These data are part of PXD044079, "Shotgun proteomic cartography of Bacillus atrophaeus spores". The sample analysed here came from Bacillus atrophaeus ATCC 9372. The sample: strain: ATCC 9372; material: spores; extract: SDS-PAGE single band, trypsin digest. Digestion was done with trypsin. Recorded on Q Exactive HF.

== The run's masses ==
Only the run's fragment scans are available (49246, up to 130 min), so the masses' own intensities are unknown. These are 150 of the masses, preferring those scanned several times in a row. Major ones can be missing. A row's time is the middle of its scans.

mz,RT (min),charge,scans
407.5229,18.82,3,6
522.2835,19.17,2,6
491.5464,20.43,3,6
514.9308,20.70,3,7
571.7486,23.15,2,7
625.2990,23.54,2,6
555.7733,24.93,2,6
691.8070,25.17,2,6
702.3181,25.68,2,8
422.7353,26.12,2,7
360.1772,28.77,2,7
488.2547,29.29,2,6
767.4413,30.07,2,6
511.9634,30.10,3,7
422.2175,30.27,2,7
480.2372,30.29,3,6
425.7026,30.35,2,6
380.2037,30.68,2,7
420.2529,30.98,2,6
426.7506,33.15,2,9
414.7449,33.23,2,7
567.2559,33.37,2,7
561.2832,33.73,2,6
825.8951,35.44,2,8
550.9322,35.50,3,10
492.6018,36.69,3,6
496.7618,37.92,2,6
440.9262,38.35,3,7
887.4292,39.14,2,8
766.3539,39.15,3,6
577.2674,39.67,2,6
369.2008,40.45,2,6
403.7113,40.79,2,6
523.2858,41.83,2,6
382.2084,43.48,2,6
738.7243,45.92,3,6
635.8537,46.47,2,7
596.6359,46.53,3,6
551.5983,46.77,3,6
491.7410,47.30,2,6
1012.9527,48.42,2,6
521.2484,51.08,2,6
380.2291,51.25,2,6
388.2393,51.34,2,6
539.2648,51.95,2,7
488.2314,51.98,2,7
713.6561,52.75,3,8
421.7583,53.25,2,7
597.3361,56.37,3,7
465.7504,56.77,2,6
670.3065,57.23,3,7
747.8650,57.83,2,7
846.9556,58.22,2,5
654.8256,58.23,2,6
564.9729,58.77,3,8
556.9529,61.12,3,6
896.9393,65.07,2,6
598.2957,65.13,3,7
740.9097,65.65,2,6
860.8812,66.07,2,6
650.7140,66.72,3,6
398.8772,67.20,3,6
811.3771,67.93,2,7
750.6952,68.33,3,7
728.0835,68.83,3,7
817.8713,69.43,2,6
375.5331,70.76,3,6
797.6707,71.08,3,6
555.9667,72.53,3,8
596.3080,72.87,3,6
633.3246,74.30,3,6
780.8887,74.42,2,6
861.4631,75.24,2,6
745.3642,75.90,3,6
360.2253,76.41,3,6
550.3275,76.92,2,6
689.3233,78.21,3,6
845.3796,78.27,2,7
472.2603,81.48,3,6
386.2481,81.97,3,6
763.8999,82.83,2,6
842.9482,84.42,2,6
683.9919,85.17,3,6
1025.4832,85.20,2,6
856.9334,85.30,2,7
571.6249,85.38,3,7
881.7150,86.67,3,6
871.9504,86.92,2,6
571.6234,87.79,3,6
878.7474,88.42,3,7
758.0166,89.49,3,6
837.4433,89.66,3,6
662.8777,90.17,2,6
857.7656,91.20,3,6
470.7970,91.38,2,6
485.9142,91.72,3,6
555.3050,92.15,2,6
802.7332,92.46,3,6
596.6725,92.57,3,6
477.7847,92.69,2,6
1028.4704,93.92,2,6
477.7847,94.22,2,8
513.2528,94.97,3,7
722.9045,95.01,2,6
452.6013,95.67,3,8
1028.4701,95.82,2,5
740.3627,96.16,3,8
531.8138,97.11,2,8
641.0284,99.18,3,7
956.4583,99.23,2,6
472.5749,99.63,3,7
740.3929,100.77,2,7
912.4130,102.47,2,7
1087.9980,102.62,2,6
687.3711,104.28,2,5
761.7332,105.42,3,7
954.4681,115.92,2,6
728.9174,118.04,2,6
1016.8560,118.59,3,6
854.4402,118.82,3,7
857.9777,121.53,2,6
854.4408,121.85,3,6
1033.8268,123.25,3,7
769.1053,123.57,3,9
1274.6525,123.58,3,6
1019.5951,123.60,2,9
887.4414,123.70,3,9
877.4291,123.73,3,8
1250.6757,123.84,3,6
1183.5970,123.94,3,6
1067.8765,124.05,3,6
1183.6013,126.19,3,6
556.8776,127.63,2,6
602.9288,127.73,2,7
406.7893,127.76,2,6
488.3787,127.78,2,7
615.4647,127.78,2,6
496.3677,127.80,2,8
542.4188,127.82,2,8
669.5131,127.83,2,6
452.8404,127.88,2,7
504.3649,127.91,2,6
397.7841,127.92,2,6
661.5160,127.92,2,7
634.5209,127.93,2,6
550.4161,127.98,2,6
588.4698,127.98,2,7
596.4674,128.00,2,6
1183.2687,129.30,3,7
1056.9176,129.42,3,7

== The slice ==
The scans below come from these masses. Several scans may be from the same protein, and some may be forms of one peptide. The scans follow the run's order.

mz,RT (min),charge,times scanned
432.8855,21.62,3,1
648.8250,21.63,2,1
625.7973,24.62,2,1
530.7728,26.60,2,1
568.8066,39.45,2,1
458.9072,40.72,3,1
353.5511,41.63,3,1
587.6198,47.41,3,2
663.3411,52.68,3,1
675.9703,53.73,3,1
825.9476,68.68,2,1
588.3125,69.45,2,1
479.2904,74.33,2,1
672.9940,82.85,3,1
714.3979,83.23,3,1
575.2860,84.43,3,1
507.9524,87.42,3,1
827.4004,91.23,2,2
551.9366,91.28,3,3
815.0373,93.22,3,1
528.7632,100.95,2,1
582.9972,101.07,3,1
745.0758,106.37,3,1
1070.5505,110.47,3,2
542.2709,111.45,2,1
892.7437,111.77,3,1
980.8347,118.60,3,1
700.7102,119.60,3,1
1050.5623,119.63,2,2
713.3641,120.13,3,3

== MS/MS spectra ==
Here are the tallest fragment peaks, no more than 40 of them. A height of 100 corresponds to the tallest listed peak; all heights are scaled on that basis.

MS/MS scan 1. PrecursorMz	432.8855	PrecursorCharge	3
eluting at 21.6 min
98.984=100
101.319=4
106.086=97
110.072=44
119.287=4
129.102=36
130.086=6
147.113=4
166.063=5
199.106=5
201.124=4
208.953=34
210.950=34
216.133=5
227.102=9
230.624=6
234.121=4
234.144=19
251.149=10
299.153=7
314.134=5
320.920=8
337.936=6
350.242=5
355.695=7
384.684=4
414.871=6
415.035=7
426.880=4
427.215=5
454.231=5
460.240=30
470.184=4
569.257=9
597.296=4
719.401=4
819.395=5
Identified fragments: 147.113 is y1, 234.144 is y2, 460.240 is y4, 230.624 is y4++, 597.296 is y5, 299.153 is y5++, 355.695 is y6++, 129.102 is y1-H2O, 130.086 is y1-NH3, 216.133 is y2-H2O, 454.231 is b4-H2O, 569.257 is b5-H2O, 819.395 is b7-H2O, 426.880 is precursor-H2O+++, 314.134 is int PES, 110.072 is H immonium, 427.215 is precursor-H2O+++ isotope
First choice: EDKVDIHPESK (prob. 99%)

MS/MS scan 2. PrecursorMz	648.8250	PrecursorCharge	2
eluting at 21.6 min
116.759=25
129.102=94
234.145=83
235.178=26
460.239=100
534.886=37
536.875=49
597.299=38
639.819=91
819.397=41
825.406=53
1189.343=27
Same neutral mass as scan 1, at another charge and at about the same time. Recurring here: scan 1's y2, y4 and y5.
Identified fragments: 234.145 is y2, 460.239 is y4, 597.299 is y5, 825.406 is y7, 129.102 is y1-H2O, 819.397 is b7-H2O, 639.819 is precursor-H2O++
First choice: EDKVDIHPESK (prob. 90%)

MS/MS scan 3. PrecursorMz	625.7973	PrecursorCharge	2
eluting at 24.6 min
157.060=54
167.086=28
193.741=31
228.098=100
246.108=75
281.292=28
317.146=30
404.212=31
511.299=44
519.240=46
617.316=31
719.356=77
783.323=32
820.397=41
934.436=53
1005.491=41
Identified fragments: 404.212 is y3, 519.240 is y4, 719.356 is y6, 820.397 is y7, 934.436 is y8, 1005.491 is y9, 246.108 is b3, 317.146 is b4, 157.060 is b2-H2O, 228.098 is b3-H2O
First choice: SSAANTSLDQEK (prob. 99%)

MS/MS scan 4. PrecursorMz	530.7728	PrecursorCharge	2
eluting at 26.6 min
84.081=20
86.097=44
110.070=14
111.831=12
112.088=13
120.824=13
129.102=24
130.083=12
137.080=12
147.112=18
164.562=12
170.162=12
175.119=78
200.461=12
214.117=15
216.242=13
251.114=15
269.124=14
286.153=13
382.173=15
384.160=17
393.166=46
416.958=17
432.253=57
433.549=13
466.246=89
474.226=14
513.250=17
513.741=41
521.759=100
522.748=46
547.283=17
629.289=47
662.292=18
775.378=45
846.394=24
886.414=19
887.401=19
Identified fragments: 175.119 is y1, 432.253 is y4, 547.283 is y5, 466.246 is y8++, 286.153 is b2, 629.289 is b5, 886.414 is b8, 269.124 is b2-NH3, 521.759 is precursor-H2O++, 86.097 is L/I immonium, 112.088 is R-NH3 immonium
First choice: ERLDDVSAR (prob. 98%)

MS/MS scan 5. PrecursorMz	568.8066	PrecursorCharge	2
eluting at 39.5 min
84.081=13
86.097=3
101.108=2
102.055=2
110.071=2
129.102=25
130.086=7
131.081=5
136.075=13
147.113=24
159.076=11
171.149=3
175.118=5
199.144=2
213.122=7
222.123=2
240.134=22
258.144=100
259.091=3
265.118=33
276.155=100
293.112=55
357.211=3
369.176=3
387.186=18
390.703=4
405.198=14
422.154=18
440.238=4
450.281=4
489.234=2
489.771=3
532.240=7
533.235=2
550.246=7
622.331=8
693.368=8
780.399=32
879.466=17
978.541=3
Identified fragments: 175.118 is y1, 450.281 is y3, 622.331 is y5, 693.368 is y6, 780.399 is y7, 390.703 is y7++, 879.466 is y8, 440.238 is y8++, 978.541 is y9, 489.771 is y9++, 159.076 is b2, 258.144 is b3, 357.211 is b4, 240.134 is b3-H2O, 131.081 is a2, 84.081 is K-NH3 immonium, 101.108 is K immonium
First choice: SAVVSAGDFKR (prob. 99%)

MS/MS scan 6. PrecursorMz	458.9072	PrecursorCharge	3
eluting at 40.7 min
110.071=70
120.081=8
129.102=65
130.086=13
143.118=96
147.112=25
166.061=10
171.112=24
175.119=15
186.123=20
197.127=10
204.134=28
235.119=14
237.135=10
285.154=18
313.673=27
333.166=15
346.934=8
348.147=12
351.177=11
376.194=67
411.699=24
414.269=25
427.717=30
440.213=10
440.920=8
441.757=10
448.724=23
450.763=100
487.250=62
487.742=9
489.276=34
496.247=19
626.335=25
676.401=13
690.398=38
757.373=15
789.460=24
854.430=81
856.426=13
Identified fragments: 175.119 is y1, 376.194 is y4, 489.276 is y5, 626.335 is y6, 313.673 is y6++, 757.373 is y7, 854.430 is y8, 427.717 is y8++, 496.247 is y9++, 171.112 is b2, 285.154 is b3, 143.118 is a2, 235.119 is int HP, 237.135 is int VH, 351.177 is int NVH, 110.071 is H immonium
First choice: GLNVHPMHIGGSR (prob. 99%)

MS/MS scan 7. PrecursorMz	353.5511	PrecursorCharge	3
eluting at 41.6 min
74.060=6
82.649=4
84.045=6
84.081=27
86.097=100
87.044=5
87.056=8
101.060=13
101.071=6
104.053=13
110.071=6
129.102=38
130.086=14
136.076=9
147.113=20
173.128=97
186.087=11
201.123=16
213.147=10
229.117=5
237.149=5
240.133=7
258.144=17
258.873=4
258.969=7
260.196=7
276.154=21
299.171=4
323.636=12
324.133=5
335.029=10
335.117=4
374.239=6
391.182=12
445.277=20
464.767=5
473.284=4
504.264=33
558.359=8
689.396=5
Identified fragments: 147.113 is y1, 74.060 is y1++, 260.196 is y2, 374.239 is y3, 445.277 is y4, 558.359 is y5, 689.396 is y6, 473.284 is y8++, 129.102 is y1-H2O, 130.086 is y1-NH3, 464.767 is y8-NH3++, 299.171 is b5-NH3++, 84.045 is Q-NH3 immonium, 84.081 is K-NH3 immonium, 86.097 is L/I immonium, 87.056 is N immonium, 101.071 is Q immonium, 104.053 is M immonium
First choice: IKQMLANIK (prob. 99%)

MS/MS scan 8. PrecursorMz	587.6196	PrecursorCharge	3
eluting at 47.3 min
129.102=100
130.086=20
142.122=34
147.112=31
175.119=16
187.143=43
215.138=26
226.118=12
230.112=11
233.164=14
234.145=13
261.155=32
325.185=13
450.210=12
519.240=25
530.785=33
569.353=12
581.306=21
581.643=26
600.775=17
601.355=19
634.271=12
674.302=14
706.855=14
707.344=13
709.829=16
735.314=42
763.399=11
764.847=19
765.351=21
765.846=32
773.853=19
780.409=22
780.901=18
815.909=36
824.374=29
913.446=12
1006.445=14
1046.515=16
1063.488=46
Identified fragments: 147.112 is y1, 261.155 is y2, 519.240 is y4, 634.271 is y5, 735.314 is y6, 1063.488 is y10, 600.775 is y11++, 674.302 is y12++, 709.829 is y13++, 773.853 is y14++, 824.374 is y15++, 215.138 is b2, 913.446 is b9, 129.102 is y1-H2O, 130.086 is y1-NH3, 764.847 is y14-H2O++, 765.351 is y14-NH3++, 325.185 is b3-H2O, 187.143 is a2, 230.112 is int TQ, 765.846 is y14-NH3++ isotope
First choice: LTQAFHGSAITDEENK (prob. 99%)

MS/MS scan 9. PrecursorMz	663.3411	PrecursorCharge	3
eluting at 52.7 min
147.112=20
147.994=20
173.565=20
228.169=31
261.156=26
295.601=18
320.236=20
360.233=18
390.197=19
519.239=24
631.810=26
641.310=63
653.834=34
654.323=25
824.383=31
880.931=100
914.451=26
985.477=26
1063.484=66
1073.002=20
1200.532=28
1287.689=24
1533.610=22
Against scan 8, the neutral mass is about 227.16 Da heavier. Recurring here: that scan's y1, y2, y4, y10 and y15++.
Identified fragments: 147.112 is y1, 261.156 is y2, 390.197 is y3, 519.239 is y4, 1063.484 is y10, 1200.532 is y11, 824.383 is y15++, 880.931 is y16++, 228.169 is b2
First choice: VKLTQAFHGSAITDEENK (prob. 90%)

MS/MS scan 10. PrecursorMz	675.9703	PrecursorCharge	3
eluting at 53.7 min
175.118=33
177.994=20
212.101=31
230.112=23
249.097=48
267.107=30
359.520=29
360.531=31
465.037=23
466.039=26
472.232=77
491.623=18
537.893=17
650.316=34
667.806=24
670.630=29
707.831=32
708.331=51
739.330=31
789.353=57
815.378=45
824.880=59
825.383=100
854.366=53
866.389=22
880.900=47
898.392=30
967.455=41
Identified fragments: -
First choice: not identified

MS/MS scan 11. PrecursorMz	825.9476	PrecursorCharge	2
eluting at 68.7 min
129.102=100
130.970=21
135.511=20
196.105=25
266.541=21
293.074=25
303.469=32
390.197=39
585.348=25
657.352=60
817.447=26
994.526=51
Identified fragments: 390.197 is y3, 657.352 is y6, 994.526 is b9, 129.102 is y1-H2O, 817.447 is precursor-NH3++
First choice: KLGYLNAYAPAVNEK (prob. 60%)

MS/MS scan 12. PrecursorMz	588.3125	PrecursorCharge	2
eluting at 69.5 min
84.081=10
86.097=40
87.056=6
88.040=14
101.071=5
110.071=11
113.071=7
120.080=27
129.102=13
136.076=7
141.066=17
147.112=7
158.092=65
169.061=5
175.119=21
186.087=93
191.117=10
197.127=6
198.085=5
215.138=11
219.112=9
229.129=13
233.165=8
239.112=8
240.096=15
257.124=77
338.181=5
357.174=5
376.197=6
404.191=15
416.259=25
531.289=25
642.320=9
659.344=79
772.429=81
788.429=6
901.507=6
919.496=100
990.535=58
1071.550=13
Identified fragments: 175.119 is y1, 416.259 is y3, 531.289 is y4, 659.344 is y5, 772.429 is y6, 919.496 is y7, 990.535 is y8, 186.087 is b2, 257.124 is b3, 404.191 is b4, 642.320 is y5-NH3, 169.061 is b2-NH3, 239.112 is b3-H2O, 240.096 is b3-NH3, 87.056 is a1, 158.092 is a2, 229.129 is a3, 376.197 is a4, 191.117 is int AF-CO, 219.112 is int AF, 357.174 is int IQD, 86.097 is L/I immonium, 88.040 is D immonium, 101.071 is Q immonium, 120.080 is F immonium
First choice: NAAFIQDQLR (prob. 99%)

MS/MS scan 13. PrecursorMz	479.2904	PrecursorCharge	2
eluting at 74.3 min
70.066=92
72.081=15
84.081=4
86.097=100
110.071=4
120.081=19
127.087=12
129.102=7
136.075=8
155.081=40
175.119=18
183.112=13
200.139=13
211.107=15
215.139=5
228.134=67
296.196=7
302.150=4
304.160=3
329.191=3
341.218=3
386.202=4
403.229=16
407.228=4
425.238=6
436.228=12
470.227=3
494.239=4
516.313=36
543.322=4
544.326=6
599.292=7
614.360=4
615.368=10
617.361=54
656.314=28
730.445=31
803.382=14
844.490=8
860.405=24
Identified fragments: 175.119 is y1, 304.160 is y2, 403.229 is y3, 516.313 is y4, 617.361 is y5, 730.445 is y6, 844.490 is y7, 228.134 is b2, 341.218 is b3, 386.202 is y3-NH3, 211.107 is b2-NH3, 425.238 is b4-NH3, 200.139 is a2, 215.139 is int IT, 72.081 is V immonium, 86.097 is L/I immonium
First choice: LNITIVER (prob. 99%)

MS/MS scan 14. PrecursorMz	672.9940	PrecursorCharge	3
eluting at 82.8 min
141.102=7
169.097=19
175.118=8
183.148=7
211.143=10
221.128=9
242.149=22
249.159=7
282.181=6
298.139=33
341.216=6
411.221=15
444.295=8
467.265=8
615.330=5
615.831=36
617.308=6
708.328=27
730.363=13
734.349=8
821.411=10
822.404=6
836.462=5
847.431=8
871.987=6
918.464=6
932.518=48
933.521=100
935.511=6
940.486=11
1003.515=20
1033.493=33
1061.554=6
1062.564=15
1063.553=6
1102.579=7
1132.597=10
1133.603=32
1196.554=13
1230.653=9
Identified fragments: 708.328 is y6, 821.411 is y7, 734.349 is b6, 847.431 is b7, 918.464 is b8, 1033.493 is b9, 1196.554 is b10, 221.128 is a2
First choice: TFAREELADYLSSYHSK (prob. 90%)

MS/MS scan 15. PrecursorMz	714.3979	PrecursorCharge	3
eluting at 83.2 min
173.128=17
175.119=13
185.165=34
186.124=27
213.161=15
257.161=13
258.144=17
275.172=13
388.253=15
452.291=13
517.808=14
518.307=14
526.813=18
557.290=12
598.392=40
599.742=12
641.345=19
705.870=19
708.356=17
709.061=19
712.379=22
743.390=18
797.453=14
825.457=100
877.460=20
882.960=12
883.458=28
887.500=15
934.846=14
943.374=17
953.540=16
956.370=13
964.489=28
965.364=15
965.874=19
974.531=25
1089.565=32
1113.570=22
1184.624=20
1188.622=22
Identified fragments: 275.172 is y2, 388.253 is y3, 598.392 is y5, 887.500 is y8, 974.531 is y9, 1089.565 is y10, 1188.622 is y11, 641.345 is b5, 712.379 is b6, 825.457 is b7, 953.540 is b8, 526.813 is b9++, 877.460 is b16++, 257.161 is y2-H2O, 258.144 is y2-NH3, 517.808 is b9-H2O++, 518.307 is b9-NH3++
First choice: NIRQEALKVDSSMAPLLQK (prob. 99%)

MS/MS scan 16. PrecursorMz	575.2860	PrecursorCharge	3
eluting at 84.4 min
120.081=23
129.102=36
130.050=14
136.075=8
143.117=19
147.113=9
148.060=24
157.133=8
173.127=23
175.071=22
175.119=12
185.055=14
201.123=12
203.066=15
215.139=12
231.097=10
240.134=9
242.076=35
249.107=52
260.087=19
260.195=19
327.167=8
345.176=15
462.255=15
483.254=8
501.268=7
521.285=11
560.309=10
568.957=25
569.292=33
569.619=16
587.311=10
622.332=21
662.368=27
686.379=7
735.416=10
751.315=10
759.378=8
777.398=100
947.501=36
Identified fragments: -
First choice: no reliable match

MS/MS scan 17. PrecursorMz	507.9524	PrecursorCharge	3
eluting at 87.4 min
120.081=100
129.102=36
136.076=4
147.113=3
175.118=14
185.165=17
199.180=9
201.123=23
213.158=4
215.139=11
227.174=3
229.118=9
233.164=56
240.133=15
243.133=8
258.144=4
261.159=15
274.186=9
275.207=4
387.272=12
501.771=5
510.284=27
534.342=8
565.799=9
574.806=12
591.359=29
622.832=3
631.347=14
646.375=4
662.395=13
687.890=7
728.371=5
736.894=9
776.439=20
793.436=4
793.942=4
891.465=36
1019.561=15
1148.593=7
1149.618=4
Identified fragments: 175.118 is y1, 274.186 is y2, 387.272 is y3, 534.342 is y4, 591.359 is y5, 662.395 is y6, 776.439 is y7, 891.465 is y8, 1019.561 is y9, 510.284 is y9++, 1148.593 is y10, 574.806 is y10++, 631.347 is y11++, 687.890 is y12++, 261.159 is b2, 501.771 is y9-NH3++, 565.799 is y10-H2O++, 622.832 is y11-NH3++, 233.164 is a2, 185.165 is int IV-CO, 199.180 is int LI-CO, 213.158 is int IV, 215.139 is int IE-CO, 227.174 is int LI, 240.133 is int EK-H2O, 243.133 is int IE, 258.144 is int EK, 120.081 is F immonium
First choice: FLIEKDNAGFIVR (prob. 99%)

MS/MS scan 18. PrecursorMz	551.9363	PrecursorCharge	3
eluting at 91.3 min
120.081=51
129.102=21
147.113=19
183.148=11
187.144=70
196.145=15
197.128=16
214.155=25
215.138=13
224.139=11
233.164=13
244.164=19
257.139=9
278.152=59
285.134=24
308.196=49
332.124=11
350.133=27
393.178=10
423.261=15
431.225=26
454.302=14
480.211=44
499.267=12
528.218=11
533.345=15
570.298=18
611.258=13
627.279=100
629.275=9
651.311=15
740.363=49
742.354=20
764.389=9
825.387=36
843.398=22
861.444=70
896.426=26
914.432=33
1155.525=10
Identified fragments: 147.113 is y1, 278.152 is y2, 393.178 is y3, 480.211 is y4, 627.279 is y5, 740.363 is y6, 1155.525 is y11, 215.138 is b2, 499.267 is b4, 570.298 is b5, 742.354 is b7, 843.398 is b8, 914.432 is b9, 129.102 is y1-H2O, 197.128 is b2-H2O, 825.387 is b8-H2O, 896.426 is b9-H2O, 187.144 is a2, 257.139 is int FH-CO, 285.134 is int FH, 332.124 is int FSD-H2O, 350.133 is int FSD, 120.081 is F immonium
First choice: TIFHAGDTALFSDMK (prob. 99%)

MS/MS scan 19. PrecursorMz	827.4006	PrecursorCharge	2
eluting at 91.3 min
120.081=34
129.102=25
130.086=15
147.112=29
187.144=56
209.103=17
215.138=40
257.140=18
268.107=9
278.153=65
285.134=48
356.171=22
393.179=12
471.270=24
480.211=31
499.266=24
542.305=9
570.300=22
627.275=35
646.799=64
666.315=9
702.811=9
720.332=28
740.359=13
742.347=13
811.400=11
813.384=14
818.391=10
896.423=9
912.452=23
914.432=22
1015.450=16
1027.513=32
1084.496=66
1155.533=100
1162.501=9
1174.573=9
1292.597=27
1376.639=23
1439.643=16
Same neutral mass as scan 18, at another charge and at about the same time. The peaks in common include that scan's b9, y1, y2, y3, y4, y5, y6 and y11.
Identified fragments: 147.112 is y1, 278.153 is y2, 393.179 is y3, 480.211 is y4, 627.275 is y5, 740.359 is y6, 811.400 is y7, 912.452 is y8, 1084.496 is y10, 1155.533 is y11, 1292.597 is y12, 646.799 is y12++, 1439.643 is y13, 720.332 is y13++, 215.138 is b2, 499.266 is b4, 570.300 is b5, 742.347 is b7, 914.432 is b9, 1027.513 is b10, 1174.573 is b11, 1376.639 is b13, 129.102 is y1-H2O, 130.086 is y1-NH3, 896.423 is b9-H2O, 187.144 is a2, 471.270 is a4, 542.305 is a5, 818.391 is precursor-H2O++, 209.103 is int HA, 257.140 is int FH-CO, 285.134 is int FH, 356.171 is int FHA, 120.081 is F immonium
First choice: TIFHAGDTALFSDMK (prob. 99%)

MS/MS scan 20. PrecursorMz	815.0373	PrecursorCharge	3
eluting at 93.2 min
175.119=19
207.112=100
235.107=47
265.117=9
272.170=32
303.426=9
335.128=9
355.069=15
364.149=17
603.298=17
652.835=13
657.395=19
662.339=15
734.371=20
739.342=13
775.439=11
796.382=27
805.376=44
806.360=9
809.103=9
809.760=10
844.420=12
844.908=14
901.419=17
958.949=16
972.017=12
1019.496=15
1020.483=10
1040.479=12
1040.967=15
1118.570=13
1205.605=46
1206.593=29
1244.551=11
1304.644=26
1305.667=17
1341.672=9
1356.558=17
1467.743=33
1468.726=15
Identified fragments: 175.119 is y1, 662.339 is y5, 775.439 is y6, 1019.496 is y8, 1118.570 is y9, 1205.605 is y10, 603.298 is y10++, 1304.644 is y11, 652.835 is y11++, 1467.743 is y12, 734.371 is y12++, 844.420 is y14++, 901.419 is y15++, 958.949 is y16++, 1040.479 is y17++, 235.107 is b2, 364.149 is b3, 207.112 is a2
First choice: SFEYDNGYYVSVDEIKETER (prob. 99%)

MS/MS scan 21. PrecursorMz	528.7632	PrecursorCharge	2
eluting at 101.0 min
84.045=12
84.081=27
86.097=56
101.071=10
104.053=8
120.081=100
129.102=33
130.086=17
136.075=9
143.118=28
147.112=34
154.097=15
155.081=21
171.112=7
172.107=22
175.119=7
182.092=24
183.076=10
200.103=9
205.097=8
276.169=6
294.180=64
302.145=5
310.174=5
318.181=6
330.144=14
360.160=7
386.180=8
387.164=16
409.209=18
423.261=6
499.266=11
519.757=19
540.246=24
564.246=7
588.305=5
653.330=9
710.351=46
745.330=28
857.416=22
Identified fragments: 147.112 is y1, 294.180 is y2, 409.209 is y3, 540.246 is y4, 653.330 is y5, 710.351 is y6, 857.416 is y7, 200.103 is b2, 129.102 is y1-H2O, 130.086 is y1-NH3, 276.169 is y2-H2O, 182.092 is b2-H2O, 183.076 is b2-NH3, 330.144 is b3-NH3, 386.180 is b4-H2O, 387.164 is b4-NH3, 499.266 is b5-H2O, 745.330 is b7-H2O, 101.071 is a1, 172.107 is a2, 519.757 is precursor-H2O++, 143.118 is int GL-CO, 171.112 is int GL, 205.097 is int FG, 318.181 is int FGL, 360.160 is int LMD, 84.045 is Q-NH3 immonium, 84.081 is K-NH3 immonium, 86.097 is L/I immonium, 104.053 is M immonium, 120.081 is F immonium
First choice: QAFGLMDFK (prob. 99%)

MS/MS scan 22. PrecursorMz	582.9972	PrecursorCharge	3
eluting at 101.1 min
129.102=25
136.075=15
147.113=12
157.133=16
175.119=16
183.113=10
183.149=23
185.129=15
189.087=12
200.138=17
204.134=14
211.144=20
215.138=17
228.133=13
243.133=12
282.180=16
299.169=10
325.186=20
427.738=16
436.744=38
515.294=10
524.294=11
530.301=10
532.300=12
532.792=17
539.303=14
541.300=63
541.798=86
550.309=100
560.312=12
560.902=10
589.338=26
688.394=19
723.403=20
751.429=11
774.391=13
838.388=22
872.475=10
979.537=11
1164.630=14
Identified fragments: 175.119 is y1, 589.338 is y6, 688.394 is y7, 1164.630 is y11, 723.403 is y14++, 189.087 is b2, 515.294 is y5-NH3
First choice: TSLPLAFETVVGAGTKR (prob. 90%)

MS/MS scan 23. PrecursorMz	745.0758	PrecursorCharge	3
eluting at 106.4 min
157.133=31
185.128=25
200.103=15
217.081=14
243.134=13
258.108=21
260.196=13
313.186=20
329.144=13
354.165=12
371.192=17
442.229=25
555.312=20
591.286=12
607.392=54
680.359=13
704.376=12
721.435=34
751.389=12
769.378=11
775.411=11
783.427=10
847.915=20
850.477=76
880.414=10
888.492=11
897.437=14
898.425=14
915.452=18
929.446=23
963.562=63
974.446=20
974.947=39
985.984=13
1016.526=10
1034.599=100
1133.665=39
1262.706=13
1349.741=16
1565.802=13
Identified fragments: 260.196 is y2, 607.392 is y5, 721.435 is y6, 850.477 is y7, 963.562 is y8, 1034.599 is y9, 1133.665 is y10, 1262.706 is y11, 1349.741 is y12, 1565.802 is y14, 185.128 is b2, 313.186 is b3, 442.229 is b4, 555.312 is b5, 783.427 is b7, 1016.526 is y18-NH3++, 157.133 is a2, 200.103 is int AQ, 217.081 is int DT, 243.134 is int EL, 258.108 is int QE, 329.144 is int AQE, 371.192 is int QEL
First choice: LAQELLDTSEVAIENPHLIK (prob. 99%)

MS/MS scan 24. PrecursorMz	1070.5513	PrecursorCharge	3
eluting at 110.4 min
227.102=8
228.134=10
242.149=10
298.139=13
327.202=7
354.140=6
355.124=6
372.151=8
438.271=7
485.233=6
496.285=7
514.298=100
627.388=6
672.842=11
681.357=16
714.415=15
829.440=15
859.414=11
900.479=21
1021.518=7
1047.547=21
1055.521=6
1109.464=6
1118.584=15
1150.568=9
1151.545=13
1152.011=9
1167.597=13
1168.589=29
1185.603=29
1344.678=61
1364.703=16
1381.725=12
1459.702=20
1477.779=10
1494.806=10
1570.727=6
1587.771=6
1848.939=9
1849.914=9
Identified fragments: 514.298 is y6, 714.415 is y8, 829.440 is y9, 900.479 is y10, 1047.547 is y11, 1118.584 is y12, 1344.678 is y14, 672.842 is y14++, 1459.702 is y15, 1587.771 is y16, 228.134 is b2, 327.202 is b3, 1185.603 is b10, 1381.725 is b12, 1494.806 is b13, 1570.727 is y16-NH3, 1021.518 is b9-NH3, 1167.597 is b10-H2O, 1364.703 is b12-NH3, 1477.779 is b13-NH3, 1848.939 is b16-NH3, 227.102 is int PE, 242.149 is int IQ, 298.139 is int PEA, 372.151 is int QQD, 438.271 is int PVIQ, 485.233 is int IQQD, 681.357 is int PVIQQD
First choice: QVVPVHYNTFPVIQQDPEAFADSLPGGVGK (prob. 99%)

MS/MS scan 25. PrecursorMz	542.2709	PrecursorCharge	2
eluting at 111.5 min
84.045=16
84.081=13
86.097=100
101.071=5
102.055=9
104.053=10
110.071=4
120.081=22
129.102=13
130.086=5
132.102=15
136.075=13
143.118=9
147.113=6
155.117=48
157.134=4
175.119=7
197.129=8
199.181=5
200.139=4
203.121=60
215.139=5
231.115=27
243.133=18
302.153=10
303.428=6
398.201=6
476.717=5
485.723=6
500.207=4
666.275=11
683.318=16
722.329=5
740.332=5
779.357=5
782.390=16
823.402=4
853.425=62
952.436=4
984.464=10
Identified fragments: 132.102 is y1, 683.318 is y6, 782.390 is y7, 853.425 is y8, 984.464 is y9, 231.115 is b2, 302.153 is b3, 823.402 is b8, 952.436 is b9, 243.133 is y2-H2O, 203.121 is a2, 197.129 is int TI-H2O, 215.139 is int TI, 84.045 is E-H2O immonium, 86.097 is L/I immonium, 102.055 is E immonium, 104.053 is M immonium
First choice: VMAVGETIEL with a sodium ion in place of a proton (+21.982 Da); the site is not settled (prob. 90%)

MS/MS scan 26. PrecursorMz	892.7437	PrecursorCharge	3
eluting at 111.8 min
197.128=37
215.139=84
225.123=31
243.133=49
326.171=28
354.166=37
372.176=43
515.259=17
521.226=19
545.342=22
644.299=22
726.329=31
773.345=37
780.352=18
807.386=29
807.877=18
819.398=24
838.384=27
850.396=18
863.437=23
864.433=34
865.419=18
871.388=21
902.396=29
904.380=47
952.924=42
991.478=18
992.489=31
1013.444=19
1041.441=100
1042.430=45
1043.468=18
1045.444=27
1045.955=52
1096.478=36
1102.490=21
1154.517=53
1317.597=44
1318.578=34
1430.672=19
Identified fragments: 515.259 is y4, 644.299 is y5, 773.345 is y6, 904.380 is y7, 1041.441 is y8, 521.226 is y8++, 1154.517 is y9, 1317.597 is y10, 1430.672 is y11, 780.352 is y12++, 902.396 is y14++, 952.924 is y15++, 1045.955 is y16++, 1096.478 is y17++, 243.133 is b2, 372.176 is b3, 225.123 is b2-H2O, 354.166 is b3-H2O, 215.139 is a2
First choice: ELELTWTEDELYIHMEENPER (prob. 99%)

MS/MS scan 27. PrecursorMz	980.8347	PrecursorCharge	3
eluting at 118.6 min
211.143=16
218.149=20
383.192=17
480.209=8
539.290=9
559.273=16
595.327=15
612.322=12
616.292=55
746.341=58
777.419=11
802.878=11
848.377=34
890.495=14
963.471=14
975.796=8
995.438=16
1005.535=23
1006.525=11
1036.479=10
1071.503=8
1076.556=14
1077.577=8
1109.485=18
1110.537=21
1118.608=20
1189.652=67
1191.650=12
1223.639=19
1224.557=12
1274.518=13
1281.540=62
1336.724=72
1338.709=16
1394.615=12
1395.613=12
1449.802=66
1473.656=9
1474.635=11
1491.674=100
Identified fragments: 218.149 is y2, 559.273 is y5, 616.292 is y6, 848.377 is y8, 995.438 is y9, 1109.485 is y10, 1281.540 is y12, 1394.615 is y13, 1491.674 is y14, 746.341 is y14++, 802.878 is y15++, 777.419 is b7, 890.495 is b8, 1005.535 is b9, 1118.608 is b10, 1189.652 is b11, 595.327 is b11++, 1336.724 is b12, 1449.802 is b13, 1473.656 is y14-H2O, 1474.635 is y14-NH3, 211.143 is int LP, 383.192 is int PIGD, 1395.613 is y13 isotope
First choice: LIGELNHIDLAFLPIGDNFTMGPEDAK (prob. 99%)

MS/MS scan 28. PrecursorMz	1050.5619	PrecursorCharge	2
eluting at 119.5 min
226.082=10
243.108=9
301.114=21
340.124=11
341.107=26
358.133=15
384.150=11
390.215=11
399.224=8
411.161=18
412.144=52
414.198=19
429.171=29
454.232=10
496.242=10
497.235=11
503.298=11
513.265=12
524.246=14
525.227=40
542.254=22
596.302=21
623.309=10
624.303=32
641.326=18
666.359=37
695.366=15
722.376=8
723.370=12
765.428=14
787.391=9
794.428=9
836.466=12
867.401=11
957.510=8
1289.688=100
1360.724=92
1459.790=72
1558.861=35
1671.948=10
Identified fragments: 390.215 is y3, 503.298 is y4, 666.359 is y5, 765.428 is y6, 836.466 is y7, 1289.688 is y11, 1360.724 is y12, 1459.790 is y13, 1558.861 is y14, 1671.948 is y15, 243.108 is b2, 358.133 is b3, 429.171 is b4, 542.254 is b5, 641.326 is b6, 226.082 is b2-NH3, 340.124 is b3-H2O, 341.107 is b3-NH3, 411.161 is b4-H2O, 412.144 is b4-NH3, 524.246 is b5-H2O, 525.227 is b5-NH3, 623.309 is b6-H2O, 624.303 is b6-NH3, 722.376 is b7-H2O, 723.370 is b7-NH3, 301.114 is int NDA, 399.224 is int DALV, 414.198 is int NDAL, 454.232 is int PNEL
First choice: QNDALVVAPNELAVYLGWK (prob. 99%)

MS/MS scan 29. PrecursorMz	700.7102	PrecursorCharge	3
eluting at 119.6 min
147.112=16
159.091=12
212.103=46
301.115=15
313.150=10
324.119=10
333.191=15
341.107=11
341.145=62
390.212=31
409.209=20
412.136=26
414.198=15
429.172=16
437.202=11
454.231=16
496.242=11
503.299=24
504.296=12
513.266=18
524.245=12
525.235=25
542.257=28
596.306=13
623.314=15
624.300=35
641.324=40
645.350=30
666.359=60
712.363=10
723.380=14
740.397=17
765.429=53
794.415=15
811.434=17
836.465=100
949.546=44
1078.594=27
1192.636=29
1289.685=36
Same neutral mass as scan 28, in a different charge state and at about the same time. Shared peaks include that scan's b5, b6, y3, y4, y5, y6, y7 and y11.
Identified fragments: 147.112 is y1, 333.191 is y2, 390.212 is y3, 503.299 is y4, 666.359 is y5, 765.429 is y6, 836.465 is y7, 949.546 is y8, 1078.594 is y9, 1192.636 is y10, 1289.685 is y11, 645.350 is y11++, 429.172 is b4, 542.257 is b5, 641.324 is b6, 740.397 is b7, 811.434 is b8, 341.107 is b3-NH3, 524.245 is b5-H2O, 525.235 is b5-NH3, 623.314 is b6-H2O, 624.300 is b6-NH3, 212.103 is int PN, 301.115 is int NDA, 341.145 is int PNE, 414.198 is int NDAL, 454.231 is int PNEL, 159.091 is W immonium
First choice: QNDALVVAPNELAVYLGWK (prob. 99%)

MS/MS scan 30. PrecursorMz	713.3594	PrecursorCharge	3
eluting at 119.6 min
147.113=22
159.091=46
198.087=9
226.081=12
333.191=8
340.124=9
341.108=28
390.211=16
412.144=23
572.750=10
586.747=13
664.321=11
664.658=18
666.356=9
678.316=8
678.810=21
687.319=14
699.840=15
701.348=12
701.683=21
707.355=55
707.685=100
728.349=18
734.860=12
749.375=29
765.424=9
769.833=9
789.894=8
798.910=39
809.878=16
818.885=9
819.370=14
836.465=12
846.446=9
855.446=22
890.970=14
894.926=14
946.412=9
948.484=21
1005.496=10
Compared with scan 28, the neutral mass is about 37.95 Da heavier. The peaks in common include scan 28's y3, y5, y6 and y7.
Identified fragments: 147.113 is y1, 333.191 is y2, 390.211 is y3, 666.356 is y5, 765.424 is y6, 836.465 is y7, 664.321 is y11++, 699.840 is y12++, 749.375 is y13++, 798.910 is y14++, 855.446 is y15++, 890.970 is y16++, 948.484 is y17++, 1005.496 is y18++, 789.894 is y14-H2O++, 846.446 is y15-H2O++, 226.081 is b2-NH3, 340.124 is b3-H2O, 341.108 is b3-NH3, 412.144 is b4-NH3, 707.355 is precursor-H2O+++, 707.685 is precursor-NH3+++, 159.091 is W immonium
First choice: QNDALVVAPNELAVYLGWK, carrying a calcium ion in place of two protons (+37.947 Da) at an undetermined site (prob. 90%)

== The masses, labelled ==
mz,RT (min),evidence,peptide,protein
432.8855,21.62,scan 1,EDKVDIHPESK,Quinol oxidase subunit 1 (A0ABN3ZGD9)
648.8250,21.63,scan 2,EDKVDIHPESK,Quinol oxidase subunit 1 (A0ABN3ZGD9)
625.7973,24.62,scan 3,SSAANTSLDQEK,bshC
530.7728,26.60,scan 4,ERLDDVSAR,bshC
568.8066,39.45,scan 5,SAVVSAGDFKR,rpmI
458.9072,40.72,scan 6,GLNVHPMHIGGSR,UPF0173 metal-dependent hydrolase BATR1942_12435 (A0ABM5LZS8)
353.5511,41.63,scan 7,IKQMLANIK,rpmI
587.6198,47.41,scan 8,LTQAFHGSAITDEENK,UPF0173 metal-dependent hydrolase BATR1942_12435 (A0ABM5LZS8)
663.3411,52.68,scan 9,VKLTQAFHGSAITDEENK,UPF0173 metal-dependent hydrolase BATR1942_12435 (A0ABM5LZS8)
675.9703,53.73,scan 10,unknown,-
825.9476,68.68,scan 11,KLGYLNAYAPAVNEK (uncertain),"YfkD-like protein (A0ABM5LTW2), if the peptide is right"
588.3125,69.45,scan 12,NAAFIQDQLR,bshC
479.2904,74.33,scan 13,LNITIVER,bshC
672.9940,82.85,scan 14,TFAREELADYLSSYHSK,bshC
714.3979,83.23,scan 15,NIRQEALKVDSSMAPLLQK,bshC
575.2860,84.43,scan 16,unknown,-
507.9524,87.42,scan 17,FLIEKDNAGFIVR,bshC
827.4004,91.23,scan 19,TIFHAGDTALFSDMK,UPF0173 metal-dependent hydrolase BATR1942_12435 (A0ABM5LZS8)
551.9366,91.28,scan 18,TIFHAGDTALFSDMK,UPF0173 metal-dependent hydrolase BATR1942_12435 (A0ABM5LZS8)
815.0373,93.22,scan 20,SFEYDNGYYVSVDEIKETER,Quinol oxidase subunit 1 (A0ABN3ZGD9)
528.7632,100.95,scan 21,QAFGLMDFK,bshC
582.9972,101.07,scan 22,TSLPLAFETVVGAGTKR,YfkD-like protein (A0ABM5LTW2)
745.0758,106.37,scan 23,LAQELLDTSEVAIENPHLIK,YfkD-like protein (A0ABM5LTW2)
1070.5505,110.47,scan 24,QVVPVHYNTFPVIQQDPEAFADSLPGGVGK,UPF0173 metal-dependent hydrolase BATR1942_12435 (A0ABM5LZS8)
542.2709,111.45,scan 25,VMAVGETIEL with a sodium ion in place of a proton (+21.982 Da); the site is not settled,UPF0173 metal-dependent hydrolase BATR1942_12435 (A0ABM5LZS8)
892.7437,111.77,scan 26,ELELTWTEDELYIHMEENPER,bshC
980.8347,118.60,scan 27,LIGELNHIDLAFLPIGDNFTMGPEDAK,UPF0173 metal-dependent hydrolase BATR1942_12435 (A0ABM5LZS8)
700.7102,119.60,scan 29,QNDALVVAPNELAVYLGWK,UPF0173 metal-dependent hydrolase BATR1942_12435 (A0ABM5LZS8)
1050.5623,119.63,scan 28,QNDALVVAPNELAVYLGWK,UPF0173 metal-dependent hydrolase BATR1942_12435 (A0ABM5LZS8)
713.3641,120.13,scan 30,"QNDALVVAPNELAVYLGWK and a calcium ion in place of two protons (+37.947 Da), position not fixed by the fragments",UPF0173 metal-dependent hydrolase BATR1942_12435 (A0ABM5LZS8)

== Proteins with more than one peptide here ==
- Scans 1, 2 and 20: 2 peptides of Quinol oxidase subunit 1 (BATR1942_17000, A0ABN3ZGD9). These scans cover residues 566-576 and 626-645 of its 649 residues.
- Scans 3, 4, 12, 13, 14, 15, 17, 21 and 26: 9 peptides of Putative cysteine ligase BshC (bshC, A0ABN3Z9N7). These scans cover residues 41-66, 164-175, 293-326, 362-370, 378-385 and 439-467 of its 539 residues.
- Scans 5 and 7: 2 peptides of Large ribosomal subunit protein bL35 (rpmI, A0ABN3ZBM0). These scans cover residues 47-66 of its 66 residues.
- Scans 6, 8, 9, 18, 19, 24, 25, 27, 28, 29 and 30: 8 peptides of UPF0173 metal-dependent hydrolase BATR1942_12435 (BATR1942_12435, A0ABM5LZS8). These scans cover residues 63-94, 101-118, 137-178 and 188-227 of its 227 residues.
- Scans 22 and 23: 2 peptides of YfkD-like protein (BATR1942_01575, A0ABM5LTW2). These scans cover residues 59-78 and 173-189 of its 263 residues. Scan 11 may belong here too.